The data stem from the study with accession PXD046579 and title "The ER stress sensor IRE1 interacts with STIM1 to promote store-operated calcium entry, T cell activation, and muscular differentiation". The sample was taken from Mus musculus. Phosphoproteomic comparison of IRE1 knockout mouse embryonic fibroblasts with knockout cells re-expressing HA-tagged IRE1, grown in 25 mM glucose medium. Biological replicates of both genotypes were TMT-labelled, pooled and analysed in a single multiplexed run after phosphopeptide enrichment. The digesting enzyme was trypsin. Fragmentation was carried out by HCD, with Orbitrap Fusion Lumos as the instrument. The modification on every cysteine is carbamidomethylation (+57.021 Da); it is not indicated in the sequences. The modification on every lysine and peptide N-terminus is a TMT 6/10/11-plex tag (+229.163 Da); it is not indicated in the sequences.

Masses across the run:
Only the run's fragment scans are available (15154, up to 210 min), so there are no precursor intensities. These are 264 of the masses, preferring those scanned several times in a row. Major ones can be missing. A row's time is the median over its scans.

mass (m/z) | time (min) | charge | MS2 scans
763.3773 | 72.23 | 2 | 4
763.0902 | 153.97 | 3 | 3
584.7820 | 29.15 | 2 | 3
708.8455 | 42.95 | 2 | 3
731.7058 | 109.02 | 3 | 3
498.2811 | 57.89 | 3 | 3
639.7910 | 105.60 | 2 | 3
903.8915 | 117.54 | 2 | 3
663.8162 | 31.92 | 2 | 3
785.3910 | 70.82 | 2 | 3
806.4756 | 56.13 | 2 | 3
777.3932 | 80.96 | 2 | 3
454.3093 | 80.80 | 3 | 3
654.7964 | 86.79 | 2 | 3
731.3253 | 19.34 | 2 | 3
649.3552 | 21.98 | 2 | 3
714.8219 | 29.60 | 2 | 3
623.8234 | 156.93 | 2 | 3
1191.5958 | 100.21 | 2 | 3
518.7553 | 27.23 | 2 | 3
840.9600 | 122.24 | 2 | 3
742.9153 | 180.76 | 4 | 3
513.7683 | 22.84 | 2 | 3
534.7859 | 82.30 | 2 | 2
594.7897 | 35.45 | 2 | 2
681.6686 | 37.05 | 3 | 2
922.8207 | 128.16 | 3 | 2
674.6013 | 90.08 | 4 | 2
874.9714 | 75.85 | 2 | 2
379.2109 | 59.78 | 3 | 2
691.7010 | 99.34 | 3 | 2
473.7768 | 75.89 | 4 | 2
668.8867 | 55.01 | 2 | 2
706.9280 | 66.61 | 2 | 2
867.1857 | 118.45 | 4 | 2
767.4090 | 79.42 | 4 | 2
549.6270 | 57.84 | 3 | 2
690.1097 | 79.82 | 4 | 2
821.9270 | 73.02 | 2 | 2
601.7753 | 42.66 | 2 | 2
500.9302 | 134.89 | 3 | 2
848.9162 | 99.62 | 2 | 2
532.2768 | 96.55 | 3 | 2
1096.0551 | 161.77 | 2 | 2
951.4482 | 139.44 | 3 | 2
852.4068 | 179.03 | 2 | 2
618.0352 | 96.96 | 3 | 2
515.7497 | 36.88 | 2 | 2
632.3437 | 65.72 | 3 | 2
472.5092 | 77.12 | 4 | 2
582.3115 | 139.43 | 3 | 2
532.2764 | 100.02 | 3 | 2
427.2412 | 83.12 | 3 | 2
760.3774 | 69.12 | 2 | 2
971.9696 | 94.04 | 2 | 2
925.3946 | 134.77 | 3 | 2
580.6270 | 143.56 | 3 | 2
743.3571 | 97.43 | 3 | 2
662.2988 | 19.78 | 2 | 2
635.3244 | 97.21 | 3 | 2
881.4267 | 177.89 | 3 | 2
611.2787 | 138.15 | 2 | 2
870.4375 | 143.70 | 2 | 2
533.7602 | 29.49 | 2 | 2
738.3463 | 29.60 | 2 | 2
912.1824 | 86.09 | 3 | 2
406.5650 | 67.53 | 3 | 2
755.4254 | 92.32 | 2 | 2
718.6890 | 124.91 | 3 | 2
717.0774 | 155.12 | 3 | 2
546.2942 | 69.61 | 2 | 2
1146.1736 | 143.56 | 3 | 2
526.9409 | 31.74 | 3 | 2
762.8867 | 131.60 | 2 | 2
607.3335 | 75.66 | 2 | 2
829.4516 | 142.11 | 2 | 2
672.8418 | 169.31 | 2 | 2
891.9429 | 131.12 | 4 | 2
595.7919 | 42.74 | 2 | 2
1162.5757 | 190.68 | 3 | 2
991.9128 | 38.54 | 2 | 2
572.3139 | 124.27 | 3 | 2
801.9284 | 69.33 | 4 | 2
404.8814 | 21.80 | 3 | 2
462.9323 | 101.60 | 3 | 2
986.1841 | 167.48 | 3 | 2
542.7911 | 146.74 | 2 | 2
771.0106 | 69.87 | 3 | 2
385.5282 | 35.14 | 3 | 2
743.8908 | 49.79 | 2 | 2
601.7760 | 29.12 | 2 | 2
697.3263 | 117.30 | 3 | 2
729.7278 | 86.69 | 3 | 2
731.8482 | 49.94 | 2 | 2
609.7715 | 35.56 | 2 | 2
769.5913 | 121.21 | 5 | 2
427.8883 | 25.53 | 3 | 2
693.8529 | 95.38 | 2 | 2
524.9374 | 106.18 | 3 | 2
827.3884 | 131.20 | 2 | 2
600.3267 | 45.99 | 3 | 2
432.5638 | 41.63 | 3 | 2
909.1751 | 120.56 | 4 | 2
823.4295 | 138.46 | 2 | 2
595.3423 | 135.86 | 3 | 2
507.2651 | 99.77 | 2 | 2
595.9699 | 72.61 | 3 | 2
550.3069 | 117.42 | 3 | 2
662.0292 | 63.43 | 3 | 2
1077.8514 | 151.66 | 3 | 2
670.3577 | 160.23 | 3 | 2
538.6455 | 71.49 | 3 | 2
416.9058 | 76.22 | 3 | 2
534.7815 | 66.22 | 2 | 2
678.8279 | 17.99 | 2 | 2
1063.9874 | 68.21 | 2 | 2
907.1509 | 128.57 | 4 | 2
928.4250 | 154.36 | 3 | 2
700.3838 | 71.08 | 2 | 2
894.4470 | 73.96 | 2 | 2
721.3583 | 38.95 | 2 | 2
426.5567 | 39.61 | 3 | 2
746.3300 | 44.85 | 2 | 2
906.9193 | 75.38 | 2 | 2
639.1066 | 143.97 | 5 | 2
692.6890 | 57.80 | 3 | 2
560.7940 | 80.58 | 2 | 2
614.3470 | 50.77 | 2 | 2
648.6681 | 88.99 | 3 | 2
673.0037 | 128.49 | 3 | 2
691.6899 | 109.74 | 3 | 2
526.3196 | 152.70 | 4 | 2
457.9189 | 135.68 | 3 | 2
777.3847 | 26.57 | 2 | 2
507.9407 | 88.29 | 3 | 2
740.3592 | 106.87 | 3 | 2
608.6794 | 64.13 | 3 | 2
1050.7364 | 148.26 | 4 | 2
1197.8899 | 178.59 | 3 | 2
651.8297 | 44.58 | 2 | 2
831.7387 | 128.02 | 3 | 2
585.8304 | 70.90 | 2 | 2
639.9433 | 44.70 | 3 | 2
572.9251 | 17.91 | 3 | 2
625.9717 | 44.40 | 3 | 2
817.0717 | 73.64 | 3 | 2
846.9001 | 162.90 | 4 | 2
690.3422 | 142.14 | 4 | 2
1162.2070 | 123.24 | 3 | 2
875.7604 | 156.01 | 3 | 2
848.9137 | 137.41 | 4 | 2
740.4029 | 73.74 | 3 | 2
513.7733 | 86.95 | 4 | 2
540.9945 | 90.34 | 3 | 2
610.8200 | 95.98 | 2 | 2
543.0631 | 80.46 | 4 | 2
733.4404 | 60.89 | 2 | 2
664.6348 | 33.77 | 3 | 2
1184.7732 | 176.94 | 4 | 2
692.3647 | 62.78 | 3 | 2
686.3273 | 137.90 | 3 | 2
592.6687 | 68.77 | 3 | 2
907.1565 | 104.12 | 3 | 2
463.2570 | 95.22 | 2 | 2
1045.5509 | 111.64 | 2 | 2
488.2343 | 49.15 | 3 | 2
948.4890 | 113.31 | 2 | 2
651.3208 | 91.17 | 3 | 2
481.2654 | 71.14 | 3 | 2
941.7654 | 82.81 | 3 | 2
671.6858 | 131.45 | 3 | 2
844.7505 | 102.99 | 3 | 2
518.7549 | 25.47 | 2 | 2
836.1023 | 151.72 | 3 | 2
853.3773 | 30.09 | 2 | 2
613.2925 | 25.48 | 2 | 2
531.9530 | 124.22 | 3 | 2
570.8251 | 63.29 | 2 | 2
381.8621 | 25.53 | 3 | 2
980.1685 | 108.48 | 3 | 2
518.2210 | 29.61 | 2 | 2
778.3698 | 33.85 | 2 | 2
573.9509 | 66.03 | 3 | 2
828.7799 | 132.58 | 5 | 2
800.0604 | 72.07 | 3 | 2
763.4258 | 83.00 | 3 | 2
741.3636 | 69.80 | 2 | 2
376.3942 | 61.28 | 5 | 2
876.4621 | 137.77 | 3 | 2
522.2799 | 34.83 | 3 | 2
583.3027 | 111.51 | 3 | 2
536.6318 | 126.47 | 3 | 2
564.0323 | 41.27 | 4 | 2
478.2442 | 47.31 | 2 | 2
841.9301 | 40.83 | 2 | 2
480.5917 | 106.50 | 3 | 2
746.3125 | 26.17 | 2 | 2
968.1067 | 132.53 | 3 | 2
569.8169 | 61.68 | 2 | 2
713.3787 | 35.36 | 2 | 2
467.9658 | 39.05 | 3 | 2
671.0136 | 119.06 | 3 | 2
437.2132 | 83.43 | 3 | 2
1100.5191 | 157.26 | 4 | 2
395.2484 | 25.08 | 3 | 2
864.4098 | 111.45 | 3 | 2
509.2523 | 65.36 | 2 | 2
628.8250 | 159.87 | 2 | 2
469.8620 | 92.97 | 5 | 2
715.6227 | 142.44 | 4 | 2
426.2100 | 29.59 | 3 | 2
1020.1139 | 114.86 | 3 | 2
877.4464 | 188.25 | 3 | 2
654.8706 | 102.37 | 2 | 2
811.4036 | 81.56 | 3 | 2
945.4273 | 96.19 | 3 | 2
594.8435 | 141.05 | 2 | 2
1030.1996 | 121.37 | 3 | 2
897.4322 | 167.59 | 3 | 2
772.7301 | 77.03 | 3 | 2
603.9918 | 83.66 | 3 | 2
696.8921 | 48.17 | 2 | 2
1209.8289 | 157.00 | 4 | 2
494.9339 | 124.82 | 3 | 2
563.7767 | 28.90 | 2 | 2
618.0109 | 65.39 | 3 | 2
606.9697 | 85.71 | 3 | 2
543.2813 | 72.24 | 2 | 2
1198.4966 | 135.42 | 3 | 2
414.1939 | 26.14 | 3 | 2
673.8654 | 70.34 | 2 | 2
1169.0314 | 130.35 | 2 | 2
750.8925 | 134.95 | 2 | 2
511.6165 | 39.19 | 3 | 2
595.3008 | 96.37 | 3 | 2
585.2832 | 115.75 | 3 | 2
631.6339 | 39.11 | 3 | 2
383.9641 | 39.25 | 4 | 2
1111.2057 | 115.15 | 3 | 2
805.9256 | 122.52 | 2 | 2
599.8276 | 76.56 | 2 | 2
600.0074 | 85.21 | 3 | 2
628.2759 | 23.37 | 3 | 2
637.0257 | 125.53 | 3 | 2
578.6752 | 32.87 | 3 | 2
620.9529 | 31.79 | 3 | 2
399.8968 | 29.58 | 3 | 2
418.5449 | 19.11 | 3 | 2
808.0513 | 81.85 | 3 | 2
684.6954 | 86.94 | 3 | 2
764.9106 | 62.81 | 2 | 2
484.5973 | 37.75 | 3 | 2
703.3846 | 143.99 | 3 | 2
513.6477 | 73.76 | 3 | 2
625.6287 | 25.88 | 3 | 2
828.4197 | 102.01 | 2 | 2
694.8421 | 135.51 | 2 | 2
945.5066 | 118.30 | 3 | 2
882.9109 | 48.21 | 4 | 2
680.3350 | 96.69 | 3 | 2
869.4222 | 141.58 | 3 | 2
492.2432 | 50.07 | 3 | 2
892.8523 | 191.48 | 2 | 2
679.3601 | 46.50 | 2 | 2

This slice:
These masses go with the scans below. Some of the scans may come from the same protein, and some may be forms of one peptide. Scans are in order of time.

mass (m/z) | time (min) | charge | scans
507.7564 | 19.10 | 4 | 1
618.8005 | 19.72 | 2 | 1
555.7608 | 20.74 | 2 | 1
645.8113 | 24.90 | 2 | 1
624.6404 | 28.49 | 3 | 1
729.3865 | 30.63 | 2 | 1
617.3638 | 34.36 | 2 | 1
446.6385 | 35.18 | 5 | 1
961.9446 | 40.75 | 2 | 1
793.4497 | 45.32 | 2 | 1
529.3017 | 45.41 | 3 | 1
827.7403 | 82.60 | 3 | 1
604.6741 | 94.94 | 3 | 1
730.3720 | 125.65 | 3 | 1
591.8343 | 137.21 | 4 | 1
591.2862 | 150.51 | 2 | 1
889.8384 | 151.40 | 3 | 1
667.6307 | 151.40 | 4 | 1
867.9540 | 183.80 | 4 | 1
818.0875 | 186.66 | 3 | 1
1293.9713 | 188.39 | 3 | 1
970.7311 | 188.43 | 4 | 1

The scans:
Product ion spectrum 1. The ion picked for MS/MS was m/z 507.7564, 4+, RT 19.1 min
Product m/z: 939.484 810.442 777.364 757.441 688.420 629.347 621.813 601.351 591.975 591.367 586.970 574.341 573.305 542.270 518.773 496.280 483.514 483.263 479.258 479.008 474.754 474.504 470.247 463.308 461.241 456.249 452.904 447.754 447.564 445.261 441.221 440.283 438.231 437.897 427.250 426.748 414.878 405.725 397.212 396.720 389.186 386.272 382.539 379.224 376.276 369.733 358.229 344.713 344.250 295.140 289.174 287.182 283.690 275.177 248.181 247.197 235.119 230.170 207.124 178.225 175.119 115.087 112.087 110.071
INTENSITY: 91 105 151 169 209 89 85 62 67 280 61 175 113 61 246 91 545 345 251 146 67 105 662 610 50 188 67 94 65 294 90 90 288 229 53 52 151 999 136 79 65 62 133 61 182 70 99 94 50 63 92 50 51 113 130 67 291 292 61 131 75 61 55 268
Top candidate: RAHTDEPHS[Phospho]PQSK (0.99)
Interpreted peaks:
110.071	imm. H
112.087	imm. R-NH3
207.124	internal-PH-CO
230.170	cleaved tag
235.119	internal-PH
287.182	y3-H2O²⁺
289.174	b3-NH3²⁺
344.713	y4²⁺
376.276	y1
379.224	y5-H3PO4²⁺
386.272	b1
396.720	b5-H2O²⁺
397.212	b5-NH3²⁺
405.725	b5²⁺
440.283	b2-NH3
447.754	y6-H3PO4²⁺
461.241	b6-H2O²⁺
463.308	y2
470.247	b6²⁺
483.263	p-H3PO4⁴⁺
483.514	p-H3PO4⁴⁺+i
496.280	y7-H3PO4²⁺
518.773	b7²⁺
574.341	y3-NH3
591.367	y3
621.813	b9-H3PO4²⁺
688.420	y4
757.441	y5-H3PO4
810.442	b5
939.484	b6

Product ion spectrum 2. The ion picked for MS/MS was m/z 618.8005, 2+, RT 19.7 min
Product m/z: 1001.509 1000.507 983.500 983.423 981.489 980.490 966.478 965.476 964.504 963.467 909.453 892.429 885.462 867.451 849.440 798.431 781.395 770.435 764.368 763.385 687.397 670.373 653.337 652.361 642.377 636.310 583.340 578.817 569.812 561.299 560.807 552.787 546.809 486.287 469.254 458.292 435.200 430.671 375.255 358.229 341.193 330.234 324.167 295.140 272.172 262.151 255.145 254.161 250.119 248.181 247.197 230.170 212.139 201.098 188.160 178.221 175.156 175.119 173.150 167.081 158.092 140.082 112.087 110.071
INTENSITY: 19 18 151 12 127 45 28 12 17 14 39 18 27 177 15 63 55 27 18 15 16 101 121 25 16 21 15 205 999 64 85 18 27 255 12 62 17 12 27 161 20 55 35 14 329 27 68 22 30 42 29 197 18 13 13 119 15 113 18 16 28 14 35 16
Top candidate: QQPSQS[Phospho]PR (0.99)
Interpreted peaks:
112.087	imm. R-NH3
158.092	y1-NH3
175.119	y1
230.170	cleaved tag
254.161	y2-H2O
255.145	y2-NH3
272.172	y2
330.234	a1
341.193	y3-H3PO4
358.229	b1
458.292	a2
486.287	b2
569.812	p-H3PO4²⁺
583.340	b3
642.377	a4
652.361	b4-H2O
670.373	b4
770.435	a5
798.431	b5
867.451	b6-H3PO4
964.504	b7-H3PO4

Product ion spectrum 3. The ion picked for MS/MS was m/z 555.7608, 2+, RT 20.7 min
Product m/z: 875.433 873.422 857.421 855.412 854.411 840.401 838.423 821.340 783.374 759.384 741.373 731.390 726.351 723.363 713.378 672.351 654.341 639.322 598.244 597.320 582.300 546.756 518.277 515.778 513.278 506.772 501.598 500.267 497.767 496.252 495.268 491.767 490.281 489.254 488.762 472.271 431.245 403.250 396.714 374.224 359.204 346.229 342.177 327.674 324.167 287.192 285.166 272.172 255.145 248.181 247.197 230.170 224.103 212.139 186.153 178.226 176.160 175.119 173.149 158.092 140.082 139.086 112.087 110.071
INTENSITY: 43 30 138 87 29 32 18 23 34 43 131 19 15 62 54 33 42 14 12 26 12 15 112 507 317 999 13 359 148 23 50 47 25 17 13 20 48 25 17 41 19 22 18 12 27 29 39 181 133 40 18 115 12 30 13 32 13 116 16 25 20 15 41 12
Top candidate: GSGS[Phospho]PGSPR (0.99)
Interpreted peaks:
112.087	imm. R-NH3
158.092	y1-NH3
175.119	y1
230.170	cleaved tag
255.145	y2-NH3
272.172	y2
287.192	b1
342.177	y3-NH3
346.229	a2
359.204	y3
374.224	b2
403.250	a3
431.245	b3
495.268	y5-H2O
496.252	y5-NH3
500.267	b4-H3PO4
506.772	p-H3PO4²⁺
513.278	y5
546.756	p-H2O²⁺
582.300	y6-H3PO4
597.320	b5-H3PO4
598.244	b4
639.322	y7-H3PO4
654.341	b6-H3PO4
726.351	y8-H3PO4
741.373	b7-H3PO4
821.340	b7-H2O
838.423	b8-H3PO4

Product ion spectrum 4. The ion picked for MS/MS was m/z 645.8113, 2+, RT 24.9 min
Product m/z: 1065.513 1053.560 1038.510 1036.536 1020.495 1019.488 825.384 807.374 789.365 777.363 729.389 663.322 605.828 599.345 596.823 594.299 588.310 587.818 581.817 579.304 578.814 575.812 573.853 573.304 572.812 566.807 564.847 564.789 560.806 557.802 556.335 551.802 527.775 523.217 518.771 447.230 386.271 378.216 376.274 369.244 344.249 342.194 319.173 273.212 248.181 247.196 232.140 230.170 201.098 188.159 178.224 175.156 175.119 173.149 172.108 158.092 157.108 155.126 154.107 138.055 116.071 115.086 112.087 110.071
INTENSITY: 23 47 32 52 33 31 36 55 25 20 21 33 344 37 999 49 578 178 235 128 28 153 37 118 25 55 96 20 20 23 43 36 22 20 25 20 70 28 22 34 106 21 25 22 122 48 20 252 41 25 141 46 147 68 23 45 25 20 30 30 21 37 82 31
Top candidate: RGSS[Phospho]FQSGR (0.90); RGS[Phospho]SFQSGR (0.10)
Too few site-determining ions to place the modification firmly.
Interpreted peaks for the leading candidate:
112.087	imm. R-NH3
157.108	y1-H2O
158.092	y1-NH3
175.119	y1
230.170	cleaved tag
232.140	y2
319.173	y3
386.271	b1
447.230	y4
594.299	y5
596.823	p-H3PO4²⁺
599.345	b4-H3PO4
663.322	y6-H3PO4
807.374	y8-H3PO4

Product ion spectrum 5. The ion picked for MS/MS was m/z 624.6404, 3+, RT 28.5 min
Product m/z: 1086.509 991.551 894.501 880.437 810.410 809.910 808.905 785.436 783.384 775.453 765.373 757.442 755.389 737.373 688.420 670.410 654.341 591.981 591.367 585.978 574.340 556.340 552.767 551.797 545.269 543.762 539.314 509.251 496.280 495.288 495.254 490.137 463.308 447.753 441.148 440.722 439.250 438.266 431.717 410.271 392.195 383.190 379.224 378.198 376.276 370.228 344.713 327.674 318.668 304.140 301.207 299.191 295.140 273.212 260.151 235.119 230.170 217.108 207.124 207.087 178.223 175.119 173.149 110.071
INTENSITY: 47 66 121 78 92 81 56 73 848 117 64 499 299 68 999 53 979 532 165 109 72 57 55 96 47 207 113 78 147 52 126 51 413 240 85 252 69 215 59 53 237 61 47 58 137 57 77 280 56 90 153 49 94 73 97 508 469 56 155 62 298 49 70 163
Relative to scan 1, the neutral mass is about 156.10 Da lighter. The peaks in common include that scan's y1, y2, y3, y4 and y4²⁺. Moved by the same mass, divided by the ion's charge: that scan's b5 to 654.341 (b4 here), b5²⁺ to 327.674 (b4²⁺ here), b6 to 783.384 (b5 here), b6²⁺ to 392.195 (b5²⁺ here), b7²⁺ to 440.722 (b6²⁺ here).
Top candidate: AHTDEPHS[Phospho]PQSK (0.99)
Interpreted peaks:
110.071	imm. H
207.124	internal-PH-CO
230.170	cleaved tag
235.119	internal-PH
273.212	a1
301.207	b1
318.668	b4-H2O²⁺
327.674	b4²⁺
344.713	y4²⁺
376.276	y1
379.224	y5-H3PO4²⁺
383.190	b5-H2O²⁺
392.195	b5²⁺
410.271	a2
431.717	b6-H2O²⁺
438.266	b2
440.722	b6²⁺
447.753	y6-H3PO4²⁺
463.308	y2
496.280	y7-H3PO4²⁺
509.251	b7²⁺
539.314	b3
543.762	b8-H3PO4²⁺
545.269	y7²⁺
574.340	y3-NH3
591.367	y3
591.981	p-H3PO4³⁺
654.341	b4
670.410	y4-H2O
688.420	y4
737.373	y11-H3PO4²⁺
755.389	a5
757.442	y5-H3PO4
765.373	b5-H2O
783.384	b5
880.437	b6
894.501	y6-H3PO4
991.551	y7-H3PO4
1086.509	b8-H3PO4

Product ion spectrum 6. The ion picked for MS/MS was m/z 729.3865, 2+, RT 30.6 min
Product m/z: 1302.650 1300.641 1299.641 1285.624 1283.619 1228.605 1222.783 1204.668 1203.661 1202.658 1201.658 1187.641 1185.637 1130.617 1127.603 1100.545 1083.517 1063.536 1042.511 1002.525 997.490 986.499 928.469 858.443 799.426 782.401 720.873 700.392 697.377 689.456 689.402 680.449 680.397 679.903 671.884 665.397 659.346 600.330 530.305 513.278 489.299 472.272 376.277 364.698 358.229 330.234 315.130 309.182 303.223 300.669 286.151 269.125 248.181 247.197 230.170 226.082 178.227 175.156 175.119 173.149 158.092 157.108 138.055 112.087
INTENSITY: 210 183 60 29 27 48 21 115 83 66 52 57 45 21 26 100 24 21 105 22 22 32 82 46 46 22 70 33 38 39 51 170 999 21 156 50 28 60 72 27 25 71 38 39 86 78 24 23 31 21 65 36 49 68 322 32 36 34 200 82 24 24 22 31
Top candidate: QNQQAENLQR (0.99)
Interpreted peaks:
112.087	imm. R-NH3
157.108	y1-H2O
158.092	y1-NH3
175.119	y1
230.170	cleaved tag
286.151	y2-NH3
315.130	internal-AEN
330.234	a1
358.229	b1
472.272	b2
513.278	y4-NH3
530.305	y4
600.330	b3
659.346	y5
720.873	p-NH3²⁺
782.401	b5-NH3
799.426	b5
858.443	y7
928.469	b6
986.499	y8
1042.511	b7
1083.517	y9-NH3
1100.545	y9

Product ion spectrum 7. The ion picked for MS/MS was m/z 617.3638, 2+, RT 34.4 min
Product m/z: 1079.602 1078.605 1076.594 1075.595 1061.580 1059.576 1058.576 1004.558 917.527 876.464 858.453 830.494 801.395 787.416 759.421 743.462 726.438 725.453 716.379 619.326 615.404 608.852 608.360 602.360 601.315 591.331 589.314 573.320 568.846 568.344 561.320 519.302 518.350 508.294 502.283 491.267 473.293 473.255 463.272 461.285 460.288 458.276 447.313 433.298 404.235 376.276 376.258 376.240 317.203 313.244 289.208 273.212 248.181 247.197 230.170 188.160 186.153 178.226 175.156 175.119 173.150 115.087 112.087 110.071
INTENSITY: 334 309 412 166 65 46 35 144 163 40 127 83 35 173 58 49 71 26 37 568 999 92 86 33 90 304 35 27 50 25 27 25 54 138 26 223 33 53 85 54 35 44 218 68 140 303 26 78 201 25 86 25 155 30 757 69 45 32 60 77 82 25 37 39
Top candidate: SSSQPAAK (0.99)
Interpreted peaks:
230.170	cleaved tag
289.208	a1
317.203	b1
376.240	a2
376.276	y1
404.235	b2
447.313	y2
463.272	a3
473.255	b3-H2O
491.267	b3
518.350	y3
591.331	a4
601.315	b4-H2O
608.360	p-H2O²⁺
608.852	p-NH3²⁺
615.404	y4
619.326	b4
716.379	b5
726.438	y5-NH3
743.462	y5
759.421	a6
787.416	b6
830.494	y6
858.453	b7
917.527	y7

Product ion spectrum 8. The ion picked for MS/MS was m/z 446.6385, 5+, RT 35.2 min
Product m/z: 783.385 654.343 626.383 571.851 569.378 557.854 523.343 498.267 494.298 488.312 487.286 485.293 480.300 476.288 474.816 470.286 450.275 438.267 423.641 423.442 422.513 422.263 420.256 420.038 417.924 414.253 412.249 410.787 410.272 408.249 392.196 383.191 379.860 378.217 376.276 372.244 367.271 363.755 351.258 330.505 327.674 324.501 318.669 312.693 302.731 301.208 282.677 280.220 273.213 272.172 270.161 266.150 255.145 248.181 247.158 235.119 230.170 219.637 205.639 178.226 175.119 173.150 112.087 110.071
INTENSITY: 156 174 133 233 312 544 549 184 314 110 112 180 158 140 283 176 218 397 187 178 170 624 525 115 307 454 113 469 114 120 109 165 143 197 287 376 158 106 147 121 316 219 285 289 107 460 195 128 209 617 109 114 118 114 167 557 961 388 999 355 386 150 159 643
Compared with scan 5, this peptide measures about 357.26 Da heavier. Shared peaks include scan 5's b1, b2, b4, b4²⁺, b5, b5²⁺ and y1. Moved by the same mass, divided by the ion's charge: scan 5's y4²⁺ to 523.343 (y5²⁺ here).
Top candidate: AHTDEPHS[Phospho]PQSKK (0.99)
Interpreted peaks:
110.071	imm. H
219.637	b2²⁺
230.170	cleaved tag
270.161	b3²⁺
273.213	a1
301.208	b1
318.669	b4-H2O²⁺
327.674	b4²⁺
367.271	y2²⁺
376.276	y1
383.191	b5-H2O²⁺
392.196	b5²⁺
410.272	a2
410.787	y3²⁺
420.256	b2-H2O
438.267	b2
474.816	y4²⁺
523.343	y5²⁺
557.854	y6-H3PO4²⁺
626.383	y7-H3PO4²⁺
654.343	b4
783.385	b5

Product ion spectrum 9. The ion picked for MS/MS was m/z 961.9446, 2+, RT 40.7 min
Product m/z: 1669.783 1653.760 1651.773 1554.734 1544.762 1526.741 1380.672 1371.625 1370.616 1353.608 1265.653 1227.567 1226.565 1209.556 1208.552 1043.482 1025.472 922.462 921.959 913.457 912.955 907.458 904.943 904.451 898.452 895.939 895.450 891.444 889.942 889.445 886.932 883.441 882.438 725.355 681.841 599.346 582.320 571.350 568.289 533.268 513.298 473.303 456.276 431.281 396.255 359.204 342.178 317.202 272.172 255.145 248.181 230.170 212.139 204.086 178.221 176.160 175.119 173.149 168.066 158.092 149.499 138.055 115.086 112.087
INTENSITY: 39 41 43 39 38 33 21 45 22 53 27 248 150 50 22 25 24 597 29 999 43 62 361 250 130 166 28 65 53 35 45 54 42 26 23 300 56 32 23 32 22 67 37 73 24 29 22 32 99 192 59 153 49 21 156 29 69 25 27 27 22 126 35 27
Top candidate: SRGS[Phospho]PSSYTSASSSPR (0.90)
Interpreted peaks:
112.087	imm. R-NH3
158.092	y1-NH3
175.119	y1
230.170	cleaved tag
255.145	y2-NH3
272.172	y2
317.202	b1
342.178	y3-NH3
359.204	y3
456.276	b2-NH3
473.303	b2
513.298	b3-NH3
533.268	y5
599.346	b4-H3PO4
912.955	p-H3PO4²⁺
1208.552	y12-H2O
1226.565	y12

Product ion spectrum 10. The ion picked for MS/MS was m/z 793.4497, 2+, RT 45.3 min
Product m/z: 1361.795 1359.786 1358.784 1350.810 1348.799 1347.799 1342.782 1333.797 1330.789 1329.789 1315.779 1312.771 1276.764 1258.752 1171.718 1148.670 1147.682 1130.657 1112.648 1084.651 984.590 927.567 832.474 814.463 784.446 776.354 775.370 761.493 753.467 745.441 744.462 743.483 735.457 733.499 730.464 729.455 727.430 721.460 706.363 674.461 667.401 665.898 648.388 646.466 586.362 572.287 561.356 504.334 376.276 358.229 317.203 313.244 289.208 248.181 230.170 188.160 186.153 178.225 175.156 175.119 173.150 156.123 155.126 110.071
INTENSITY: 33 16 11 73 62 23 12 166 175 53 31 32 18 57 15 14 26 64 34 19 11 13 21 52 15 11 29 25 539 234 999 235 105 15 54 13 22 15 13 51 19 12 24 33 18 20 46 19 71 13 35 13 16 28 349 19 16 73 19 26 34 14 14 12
Top candidate: SKS[Phospho]PSGQK (0.99)
Interpreted peaks:
230.170	cleaved tag
289.208	a1
317.203	b1
376.276	y1
504.334	y2
561.356	y3
586.362	y7-H3PO4²⁺
646.466	a2
648.388	y4
674.461	b2
727.430	y5-H2O
743.483	b3-H3PO4
744.462	p-H3PO4²⁺
745.441	y5
784.446	p-H2O²⁺
814.463	y6-H3PO4
927.567	b5-H3PO4
984.590	b6-H3PO4
1112.648	b7-H3PO4
1171.718	y7-H3PO4

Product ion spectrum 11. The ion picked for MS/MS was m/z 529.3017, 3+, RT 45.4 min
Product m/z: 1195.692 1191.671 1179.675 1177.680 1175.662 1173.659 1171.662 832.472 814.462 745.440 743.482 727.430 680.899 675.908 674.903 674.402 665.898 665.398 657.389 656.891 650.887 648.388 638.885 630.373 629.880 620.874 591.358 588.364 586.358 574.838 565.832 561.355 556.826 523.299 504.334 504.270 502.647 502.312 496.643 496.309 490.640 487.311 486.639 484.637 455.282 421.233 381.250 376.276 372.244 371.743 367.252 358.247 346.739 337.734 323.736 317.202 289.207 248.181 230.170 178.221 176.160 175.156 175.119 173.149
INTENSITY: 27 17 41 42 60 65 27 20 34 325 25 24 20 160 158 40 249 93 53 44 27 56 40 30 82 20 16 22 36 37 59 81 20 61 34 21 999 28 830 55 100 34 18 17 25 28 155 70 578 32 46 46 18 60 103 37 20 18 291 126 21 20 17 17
Same neutral mass as scan 10, at another charge and at about the same time. The peaks in common include that scan's b1, y1, y2, y3, y4 and y5.
Top candidate: SKS[Phospho]PSGQK (0.99)
Interpreted peaks:
230.170	cleaved tag
289.207	a1
317.202	b1
337.734	b2²⁺
372.244	b3-H3PO4²⁺
376.276	y1
421.233	b3²⁺
487.311	y2-NH3
496.643	p-H3PO4³⁺
504.270	b5-H2O²⁺
504.334	y2
523.299	p-H2O³⁺
556.826	b7-H3PO4²⁺
561.355	y3
586.358	y7-H3PO4²⁺
630.373	y4-H2O
648.388	y4
727.430	y5-H2O
743.482	b3-H3PO4
745.440	y5
814.462	y6-H3PO4

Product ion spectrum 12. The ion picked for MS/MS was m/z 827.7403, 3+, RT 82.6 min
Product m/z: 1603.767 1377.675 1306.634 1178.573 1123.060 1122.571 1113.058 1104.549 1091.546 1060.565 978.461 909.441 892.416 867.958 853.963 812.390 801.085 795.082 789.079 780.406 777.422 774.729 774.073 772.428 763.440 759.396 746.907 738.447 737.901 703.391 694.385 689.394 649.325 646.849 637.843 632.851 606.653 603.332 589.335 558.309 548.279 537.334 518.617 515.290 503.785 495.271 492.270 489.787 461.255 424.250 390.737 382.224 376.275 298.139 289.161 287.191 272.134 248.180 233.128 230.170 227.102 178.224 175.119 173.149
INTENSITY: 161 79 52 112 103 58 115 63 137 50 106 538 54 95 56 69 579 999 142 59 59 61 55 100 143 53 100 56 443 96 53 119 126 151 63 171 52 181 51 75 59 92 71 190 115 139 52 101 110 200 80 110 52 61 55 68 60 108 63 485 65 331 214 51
Top candidate: GHLSRPEAQSLS[Phospho]PYTTSANR (0.99)
Interpreted peaks:
175.119	y1
227.102	internal-PE
230.170	cleaved tag
272.134	y2-NH3
287.191	b1
289.161	y2
298.139	internal-PEA
382.224	b5-NH3²⁺
390.737	b5²⁺
424.250	b2
495.271	b7-NH3²⁺
503.785	b7²⁺
537.334	b3
548.279	y5
603.332	b9²⁺
637.843	b10-H2O²⁺
646.849	b10²⁺
649.325	y6
694.385	b11-H2O²⁺
703.391	b11²⁺
737.901	b12-H3PO4²⁺
763.440	b5-NH3
795.082	p-H3PO4³⁺
812.390	y7
867.958	b14-H3PO4²⁺
892.416	y8-NH3
909.441	y8
978.461	y9-H3PO4
1060.565	b8-NH3
1091.546	y10-H3PO4
1178.573	y11-H3PO4
1306.634	y12-H3PO4
1377.675	y13-H3PO4
1603.767	y15-H3PO4

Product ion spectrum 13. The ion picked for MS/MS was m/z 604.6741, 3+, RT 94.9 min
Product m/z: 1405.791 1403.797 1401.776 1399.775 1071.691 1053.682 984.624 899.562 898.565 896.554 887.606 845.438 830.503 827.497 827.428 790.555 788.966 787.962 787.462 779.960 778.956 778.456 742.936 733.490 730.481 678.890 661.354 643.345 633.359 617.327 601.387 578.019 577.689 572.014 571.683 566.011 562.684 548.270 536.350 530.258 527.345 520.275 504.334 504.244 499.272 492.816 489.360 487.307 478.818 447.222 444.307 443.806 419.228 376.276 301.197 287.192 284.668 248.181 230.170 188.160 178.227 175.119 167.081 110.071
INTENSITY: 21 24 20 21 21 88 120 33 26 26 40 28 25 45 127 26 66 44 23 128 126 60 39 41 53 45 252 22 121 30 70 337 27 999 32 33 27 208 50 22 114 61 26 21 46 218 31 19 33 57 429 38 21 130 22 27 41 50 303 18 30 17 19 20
Top candidate: GCTIPS[Phospho]PGKK (0.99)
Interpreted peaks:
230.170	cleaved tag
287.192	b1
376.276	y1
419.228	a2
444.307	y4²⁺
447.222	b2
478.818	y5-H3PO4²⁺
520.275	a3
527.345	y6-H3PO4²⁺
530.258	b3-H2O
548.270	b3
572.014	p-H3PO4³⁺
633.359	a4
643.345	b4-H2O
661.354	b4
790.555	y3
827.428	b6-H3PO4
887.606	y4
1053.682	y6-H3PO4

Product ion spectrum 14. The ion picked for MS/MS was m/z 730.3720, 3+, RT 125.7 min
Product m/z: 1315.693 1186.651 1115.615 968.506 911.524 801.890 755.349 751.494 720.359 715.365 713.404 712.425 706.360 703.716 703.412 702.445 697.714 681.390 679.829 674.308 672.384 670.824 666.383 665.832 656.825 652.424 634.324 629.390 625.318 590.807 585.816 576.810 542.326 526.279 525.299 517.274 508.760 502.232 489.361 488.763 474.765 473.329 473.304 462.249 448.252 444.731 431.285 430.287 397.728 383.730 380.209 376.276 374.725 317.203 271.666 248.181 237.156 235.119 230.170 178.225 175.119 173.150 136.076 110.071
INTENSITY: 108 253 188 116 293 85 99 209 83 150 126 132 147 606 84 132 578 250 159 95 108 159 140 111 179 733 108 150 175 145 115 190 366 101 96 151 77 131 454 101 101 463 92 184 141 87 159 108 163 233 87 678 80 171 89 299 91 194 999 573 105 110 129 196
Top candidate: SRS[Phospho]PHEAGFCVYLK (0.99)
Interpreted peaks:
110.071	imm. H
136.076	imm. Y
230.170	cleaved tag
235.119	internal-PH
237.156	b2²⁺
271.666	b3-H3PO4²⁺
317.203	b1
376.276	y1
473.304	b2
488.763	b7-H3PO4²⁺
489.361	y2
502.232	b6²⁺
517.274	b8-H3PO4²⁺
542.326	b3-H3PO4
590.807	b9-H3PO4²⁺
652.424	y3
670.824	b10-H3PO4²⁺
697.714	p-H3PO4³⁺
720.359	b11-H3PO4²⁺
751.494	y4
801.890	b12-H3PO4²⁺
911.524	y5
1115.615	y7
1186.651	y8
1315.693	y9

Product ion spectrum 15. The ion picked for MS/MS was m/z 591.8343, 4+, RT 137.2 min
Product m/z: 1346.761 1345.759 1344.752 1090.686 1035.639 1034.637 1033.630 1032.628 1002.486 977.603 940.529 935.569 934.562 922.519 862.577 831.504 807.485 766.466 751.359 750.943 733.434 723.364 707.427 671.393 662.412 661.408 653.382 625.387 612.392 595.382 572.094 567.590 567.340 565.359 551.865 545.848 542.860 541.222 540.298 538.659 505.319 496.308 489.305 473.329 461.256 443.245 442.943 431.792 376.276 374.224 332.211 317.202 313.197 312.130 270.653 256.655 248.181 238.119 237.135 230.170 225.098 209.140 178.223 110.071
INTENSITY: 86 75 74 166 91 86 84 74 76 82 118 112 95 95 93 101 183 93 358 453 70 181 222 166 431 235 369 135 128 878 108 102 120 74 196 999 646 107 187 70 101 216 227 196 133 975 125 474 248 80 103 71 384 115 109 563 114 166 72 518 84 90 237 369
Top candidate: SGS[Phospho]PLLSSHVLDKEK (0.99)
Interpreted peaks:
110.071	imm. H
209.140	internal-HV-CO
225.098	internal-SH
230.170	cleaved tag
237.135	internal-HV
312.130	internal-SSH
317.202	b1
374.224	b2
376.276	y1
431.792	y3²⁺
442.943	y7³⁺
443.245	b3-H3PO4
489.305	y4²⁺
505.319	y2
538.659	y10³⁺
540.298	b4-H3PO4
541.222	b3
545.848	y5²⁺
567.340	p-H3PO4⁴⁺
567.590	p-H3PO4⁴⁺+i
595.382	y6²⁺
653.382	b5-H3PO4
707.427	y8²⁺
723.364	a5
750.943	y9²⁺
751.359	b5
766.466	b6-H3PO4
807.485	y10²⁺
862.577	y3
940.529	b8-H3PO4
977.603	y4
1090.686	y5

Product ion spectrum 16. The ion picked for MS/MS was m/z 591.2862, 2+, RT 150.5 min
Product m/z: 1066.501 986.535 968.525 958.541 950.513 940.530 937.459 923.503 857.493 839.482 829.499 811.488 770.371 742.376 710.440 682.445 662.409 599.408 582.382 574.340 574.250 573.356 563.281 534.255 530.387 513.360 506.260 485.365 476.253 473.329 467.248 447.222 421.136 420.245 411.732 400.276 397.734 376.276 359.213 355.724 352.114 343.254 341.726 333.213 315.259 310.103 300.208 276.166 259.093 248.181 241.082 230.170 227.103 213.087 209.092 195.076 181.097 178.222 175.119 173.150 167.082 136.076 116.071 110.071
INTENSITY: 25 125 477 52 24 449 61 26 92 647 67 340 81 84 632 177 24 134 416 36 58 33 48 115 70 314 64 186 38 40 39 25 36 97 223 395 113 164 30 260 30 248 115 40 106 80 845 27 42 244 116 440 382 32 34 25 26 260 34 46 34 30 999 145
Top candidate: LGLS[Phospho]QEEP (0.99)
Interpreted peaks:
116.071	y1
227.103	y2-H2O
230.170	cleaved tag
241.082	internal-EE-H2O
259.093	internal-EE
315.259	a1
343.254	b1
400.276	b2
485.365	a3
513.360	b3
582.382	b4-H3PO4
710.440	b5-H3PO4
839.482	b6-H3PO4
937.459	b6
968.525	b7-H3PO4
1066.501	b7

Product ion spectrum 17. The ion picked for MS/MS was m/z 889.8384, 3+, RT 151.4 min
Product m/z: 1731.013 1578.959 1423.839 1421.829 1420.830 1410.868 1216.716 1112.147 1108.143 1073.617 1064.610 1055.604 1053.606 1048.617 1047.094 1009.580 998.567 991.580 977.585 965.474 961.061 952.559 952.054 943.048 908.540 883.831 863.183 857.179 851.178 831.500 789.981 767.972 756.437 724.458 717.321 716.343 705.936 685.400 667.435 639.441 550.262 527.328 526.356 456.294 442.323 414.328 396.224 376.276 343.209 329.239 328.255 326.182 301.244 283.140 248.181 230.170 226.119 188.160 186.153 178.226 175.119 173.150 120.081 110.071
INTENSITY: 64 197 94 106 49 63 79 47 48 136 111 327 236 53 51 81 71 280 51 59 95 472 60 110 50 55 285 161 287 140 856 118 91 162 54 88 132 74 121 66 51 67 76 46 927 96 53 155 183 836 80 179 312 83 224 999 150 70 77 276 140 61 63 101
Top candidate: VLPQGPST[Phospho]PAKTPVASAALPAR (0.99)
Interpreted peaks:
175.119	y1
226.119	internal-PQ
230.170	cleaved tag
283.140	internal-PQG
301.244	a1
326.182	y3-NH3
329.239	b1
343.209	y3
396.224	internal-LPQG
414.328	a2
442.323	b2
456.294	y4
526.356	internal-PAK
527.328	y5
639.441	a4
667.435	b4
685.400	y7
705.936	y12²⁺
724.458	b5
756.437	y8
789.981	y14²⁺
831.500	y15-H3PO4²⁺
857.179	p-H3PO4³⁺
883.831	p-H2O³⁺
908.540	b7
952.054	y18-H3PO4²⁺
952.559	y10
991.580	b8-H3PO4
1053.606	y11
1064.610	y20-H3PO4²⁺
1410.868	y12
1578.959	y14

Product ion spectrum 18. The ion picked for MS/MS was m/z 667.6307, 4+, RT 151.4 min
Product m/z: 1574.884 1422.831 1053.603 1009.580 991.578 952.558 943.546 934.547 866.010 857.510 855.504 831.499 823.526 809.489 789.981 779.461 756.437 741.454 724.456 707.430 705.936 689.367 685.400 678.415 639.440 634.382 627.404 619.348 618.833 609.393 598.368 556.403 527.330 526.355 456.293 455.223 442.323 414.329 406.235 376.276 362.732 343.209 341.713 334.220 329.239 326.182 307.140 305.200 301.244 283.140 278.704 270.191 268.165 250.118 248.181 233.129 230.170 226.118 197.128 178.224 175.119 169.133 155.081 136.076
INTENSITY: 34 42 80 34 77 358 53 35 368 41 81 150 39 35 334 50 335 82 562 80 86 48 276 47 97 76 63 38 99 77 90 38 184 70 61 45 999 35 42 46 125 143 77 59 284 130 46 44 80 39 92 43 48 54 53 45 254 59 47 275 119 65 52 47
The same neutral mass as scan 17, in a different charge state and at about the same time. The peaks in common include that scan's y4, y5, y7, y8, y10, y11, y12²⁺ and y14²⁺.
Top candidate: VLPQGPST[Phospho]PAKTPVASAALPAR (0.95)
Interpreted peaks:
155.081	internal-GP
169.133	internal-PV-CO
175.119	y1
197.128	internal-PV
226.118	internal-PQ
230.170	cleaved tag
268.165	internal-PVA
283.140	internal-PQG
301.244	a1
326.182	y3-NH3
329.239	b1
343.209	y3
414.329	a2
442.323	b2
456.293	y4
526.355	internal-PAK
527.330	y5
598.368	y6
627.404	internal-PAKT
685.400	y7
705.936	y12²⁺
707.430	b5-NH3
724.456	b5
741.454	y13²⁺
756.437	y8
789.981	y14²⁺
809.489	b12-H3PO4²⁺
823.526	internal-PAKTPV
831.499	y15-H3PO4²⁺
855.504	y9
934.547	y10-H2O
952.558	y10
991.578	b8-H3PO4
1053.603	y11

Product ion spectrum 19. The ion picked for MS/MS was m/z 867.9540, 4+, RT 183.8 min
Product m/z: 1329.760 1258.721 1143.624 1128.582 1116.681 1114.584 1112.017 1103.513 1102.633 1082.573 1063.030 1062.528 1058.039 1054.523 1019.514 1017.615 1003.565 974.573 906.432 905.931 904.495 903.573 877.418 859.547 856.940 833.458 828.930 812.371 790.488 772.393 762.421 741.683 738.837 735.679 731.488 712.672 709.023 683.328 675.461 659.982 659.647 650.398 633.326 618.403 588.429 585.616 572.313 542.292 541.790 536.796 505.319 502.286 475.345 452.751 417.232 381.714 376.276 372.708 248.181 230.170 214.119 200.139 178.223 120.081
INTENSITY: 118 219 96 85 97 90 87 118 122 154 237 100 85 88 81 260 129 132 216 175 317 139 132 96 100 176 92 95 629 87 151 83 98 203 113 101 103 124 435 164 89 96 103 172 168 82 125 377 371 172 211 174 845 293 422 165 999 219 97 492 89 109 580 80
Top candidate: EARPCRT[Phospho]PESFLGPSASSLVNLDSLVK (0.85)
Interpreted peaks:
120.081	imm. F
230.170	cleaved tag
376.276	y1
475.345	y2
541.790	b7-H3PO4²⁺
542.292	b7-H3PO4²⁺+i
588.429	y3
675.461	y4
790.488	y5
812.371	b11-NH3²⁺
856.940	b13-H3PO4²⁺
877.418	b12²⁺
903.573	y6
905.931	b13²⁺
906.432	b13²⁺+i
1017.615	y7
1082.573	b7-H3PO4
1112.017	b18-NH3²⁺
1116.681	y8

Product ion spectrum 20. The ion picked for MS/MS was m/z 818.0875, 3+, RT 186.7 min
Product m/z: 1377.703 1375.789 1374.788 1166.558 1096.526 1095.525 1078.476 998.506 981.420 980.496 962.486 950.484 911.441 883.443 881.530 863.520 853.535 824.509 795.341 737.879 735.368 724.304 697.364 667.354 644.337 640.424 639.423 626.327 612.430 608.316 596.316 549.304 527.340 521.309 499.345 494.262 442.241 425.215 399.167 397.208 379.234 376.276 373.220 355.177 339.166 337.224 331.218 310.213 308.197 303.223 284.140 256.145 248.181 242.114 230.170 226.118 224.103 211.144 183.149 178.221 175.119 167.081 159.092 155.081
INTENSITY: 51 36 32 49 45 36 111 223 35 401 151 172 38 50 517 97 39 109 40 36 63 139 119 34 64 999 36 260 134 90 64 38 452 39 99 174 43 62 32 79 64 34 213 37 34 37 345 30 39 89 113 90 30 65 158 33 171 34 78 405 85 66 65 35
Top candidate: TPVLPSGPPIADPWAPSS[Phospho]PTR (0.98)
Interpreted peaks:
155.081	internal-GP
159.092	imm. W
175.119	y1
183.149	internal-LP-CO
211.144	internal-LP
224.103	internal-PSG-H2O
230.170	cleaved tag
242.114	internal-PSG
256.145	internal-PW-CO
284.140	internal-PW
303.223	a1
308.197	internal-PPI
310.213	internal-PVL
331.218	b1
339.166	internal-PSGP
355.177	internal-PWA
373.220	y3
379.234	internal-PPIA
397.208	internal-PIAD
399.167	internal-DPW
442.241	y4-H3PO4
494.262	internal-PPIAD
499.345	a3
527.340	b3
549.304	internal-PSGPPI
612.430	a4
626.327	y6-H3PO4
640.424	b4
697.364	y7-H3PO4
724.304	y6
795.341	y7
824.509	b6
853.535	a7
863.520	b7-H2O
881.530	b7
883.443	y8-H3PO4
980.496	y9-H3PO4
981.420	y8
1078.476	y9
1095.525	y10-H3PO4
1096.526	y10-H3PO4+i
1166.558	y11-H3PO4
1374.788	b12
1375.789	b12+i

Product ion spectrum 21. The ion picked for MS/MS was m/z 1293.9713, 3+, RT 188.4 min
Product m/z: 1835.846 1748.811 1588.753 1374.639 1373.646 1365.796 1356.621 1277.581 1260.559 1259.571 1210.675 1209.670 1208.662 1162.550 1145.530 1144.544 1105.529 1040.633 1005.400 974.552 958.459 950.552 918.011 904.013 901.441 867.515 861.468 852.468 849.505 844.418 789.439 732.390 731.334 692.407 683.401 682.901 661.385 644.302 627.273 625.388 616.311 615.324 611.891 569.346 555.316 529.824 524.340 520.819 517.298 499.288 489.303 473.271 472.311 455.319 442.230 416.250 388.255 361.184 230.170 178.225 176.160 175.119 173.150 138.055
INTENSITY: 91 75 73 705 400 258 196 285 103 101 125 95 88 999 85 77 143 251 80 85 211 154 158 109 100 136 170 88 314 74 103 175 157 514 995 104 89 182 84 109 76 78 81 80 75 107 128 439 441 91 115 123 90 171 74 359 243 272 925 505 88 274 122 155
Top candidate: WTPKS[Phospho]PLDPDSGLLSCTLPNGFGGLSGPEGER (0.99)
Interpreted peaks:
175.119	y1
230.170	cleaved tag
361.184	y3
388.255	a1
416.250	b1
455.319	internal-PK
489.303	a2
499.288	b2-H2O
517.298	b2
520.819	b5-H3PO4²⁺
569.346	b6-H3PO4²⁺
627.273	y6-NH3
644.302	y6
683.401	b8-H3PO4²⁺
731.334	y7
732.390	b8²⁺
789.439	b10-H3PO4²⁺
844.418	y8
861.468	b12-H3PO4²⁺
901.441	y9
918.011	b13-H3PO4²⁺
958.459	y10
974.552	b14-H3PO4²⁺
1040.633	b5-H3PO4
1105.529	y11
1144.544	y12-H2O
1145.530	y12-NH3
1162.550	y12
1259.571	y13-NH3
1356.621	y14-NH3
1365.796	b8-H3PO4
1373.646	y14

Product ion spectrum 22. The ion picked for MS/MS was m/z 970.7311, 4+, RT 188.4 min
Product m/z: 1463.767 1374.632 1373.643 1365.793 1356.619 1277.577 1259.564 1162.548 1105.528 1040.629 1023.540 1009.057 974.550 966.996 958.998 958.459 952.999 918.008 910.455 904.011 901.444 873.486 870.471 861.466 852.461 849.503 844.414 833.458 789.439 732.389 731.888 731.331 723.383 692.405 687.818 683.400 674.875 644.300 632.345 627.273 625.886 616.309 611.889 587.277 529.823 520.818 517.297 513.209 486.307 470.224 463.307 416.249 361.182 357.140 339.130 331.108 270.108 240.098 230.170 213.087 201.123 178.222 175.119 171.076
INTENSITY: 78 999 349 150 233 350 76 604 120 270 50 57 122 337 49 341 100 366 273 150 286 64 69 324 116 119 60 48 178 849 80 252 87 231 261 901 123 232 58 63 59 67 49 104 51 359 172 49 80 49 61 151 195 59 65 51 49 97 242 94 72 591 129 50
The same neutral mass as scan 21, at another charge and at about the same time. Recurring here: scan 21's y6, y7, y8, y9, y10, y11, y12 and y14.
Top candidate: WTPKS[Phospho]PLDPDSGLLSCTLPNGFGGLSGPEGER (0.99)
Interpreted peaks:
175.119	y1
201.123	internal-LS
213.087	internal-DP
230.170	cleaved tag
357.140	internal-PDSG
361.182	y3
416.249	b1
470.224	internal-PDSGL
486.307	b4²⁺
517.297	b2
520.818	b5-H3PO4²⁺
587.277	y5
625.886	b7-H3PO4²⁺
627.273	y6-NH3
644.300	y6
674.875	b7²⁺
683.400	b8-H3PO4²⁺
723.383	b8-H2O²⁺
731.331	y7
732.389	b8²⁺
789.439	b10-H3PO4²⁺
844.414	y8
861.466	b12-H3PO4²⁺
901.444	y9
910.455	b12²⁺
918.008	b13-H3PO4²⁺
958.459	y10
966.996	b13²⁺
974.550	b14-H3PO4²⁺
1023.540	b14²⁺
1040.629	b5-H3PO4
1105.528	y11
1162.548	y12
1259.564	y13-NH3
1356.619	y14-NH3
1365.793	b8-H3PO4
1373.643	y14
1463.767	b8

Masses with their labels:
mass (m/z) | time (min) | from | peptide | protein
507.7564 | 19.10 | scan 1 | RAHTDEPHS[Phospho]PQSK | Elac2
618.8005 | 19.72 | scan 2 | QQPSQS[Phospho]PR | Elac2
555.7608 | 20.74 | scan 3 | GSGS[Phospho]PGSPR | Cdan1
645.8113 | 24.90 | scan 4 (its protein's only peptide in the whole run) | RGSS[Phospho]FQSGR (site uncertain) | Exoc2 (rests on one peptide)
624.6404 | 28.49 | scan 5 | AHTDEPHS[Phospho]PQSK | Elac2
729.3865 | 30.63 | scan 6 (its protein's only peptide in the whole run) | QNQQAENLQR | Ppan (rests on one peptide)
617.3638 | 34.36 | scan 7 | SSSQPAAK | Mta2
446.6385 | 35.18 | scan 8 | AHTDEPHS[Phospho]PQSKK | Elac2
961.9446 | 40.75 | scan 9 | SRGS[Phospho]PSSYTSASSSPR | Epn3
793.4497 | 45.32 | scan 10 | SKS[Phospho]PSGQK | Rbm12
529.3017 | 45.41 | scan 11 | SKS[Phospho]PSGQK | Rbm12
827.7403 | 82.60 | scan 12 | GHLSRPEAQSLS[Phospho]PYTTSANR | Mta2
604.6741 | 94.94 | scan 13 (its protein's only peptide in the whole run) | GCTIPS[Phospho]PGKK | Setdb2 (rests on one peptide)
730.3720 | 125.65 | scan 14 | SRS[Phospho]PHEAGFCVYLK | Rbm12
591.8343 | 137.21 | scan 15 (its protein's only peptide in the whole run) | SGS[Phospho]PLLSSHVLDKEK | Msantd3 (rests on one peptide)
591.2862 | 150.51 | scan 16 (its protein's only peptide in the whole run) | LGLS[Phospho]QEEP | Spg21 (rests on one peptide)
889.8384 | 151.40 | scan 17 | VLPQGPST[Phospho]PAKTPVASAALPAR | Cdan1
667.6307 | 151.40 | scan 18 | VLPQGPST[Phospho]PAKTPVASAALPAR | Cdan1
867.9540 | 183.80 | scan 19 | EARPCRT[Phospho]PESFLGPSASSLVNLDSLVK | Epn3
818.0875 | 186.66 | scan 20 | TPVLPSGPPIADPWAPSS[Phospho]PTR | Epn3
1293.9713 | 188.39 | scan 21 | WTPKS[Phospho]PLDPDSGLLSCTLPNGFGGLSGPEGER | Senp3
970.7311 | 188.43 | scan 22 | WTPKS[Phospho]PLDPDSGLLSCTLPNGFGGLSGPEGER | Senp3

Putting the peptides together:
- Scans 1, 2, 5 and 8: 4 peptides of Zinc phosphodiesterase ELAC protein 2 (Elac2, Q80Y81). These scans cover residues 186-193 and 807-820 of its 831 residues.
- Scans 3, 17 and 18: 2 peptides of Codanin-1 (Cdan1, Q8CC12). These scans cover residues 63-84 and 159-167 of its 1239 residues.
- Scans 7 and 12: 2 peptides of Metastasis-associated protein MTA2 (Mta2, Q9R190). These scans cover residues 424-443 and 585-592 of its 668 residues.
- Scans 9, 19 and 20: 3 peptides of Epsin-3 (Epn3, Q91W69). These scans cover residues 172-187, 370-390 and 488-514 of its 636 residues.
- Scans 10, 11 and 14: 2 peptides of RNA-binding protein 12 (Rbm12, Q8R4X3). These scans cover residues 411-418 and 422-435 of its 992 residues.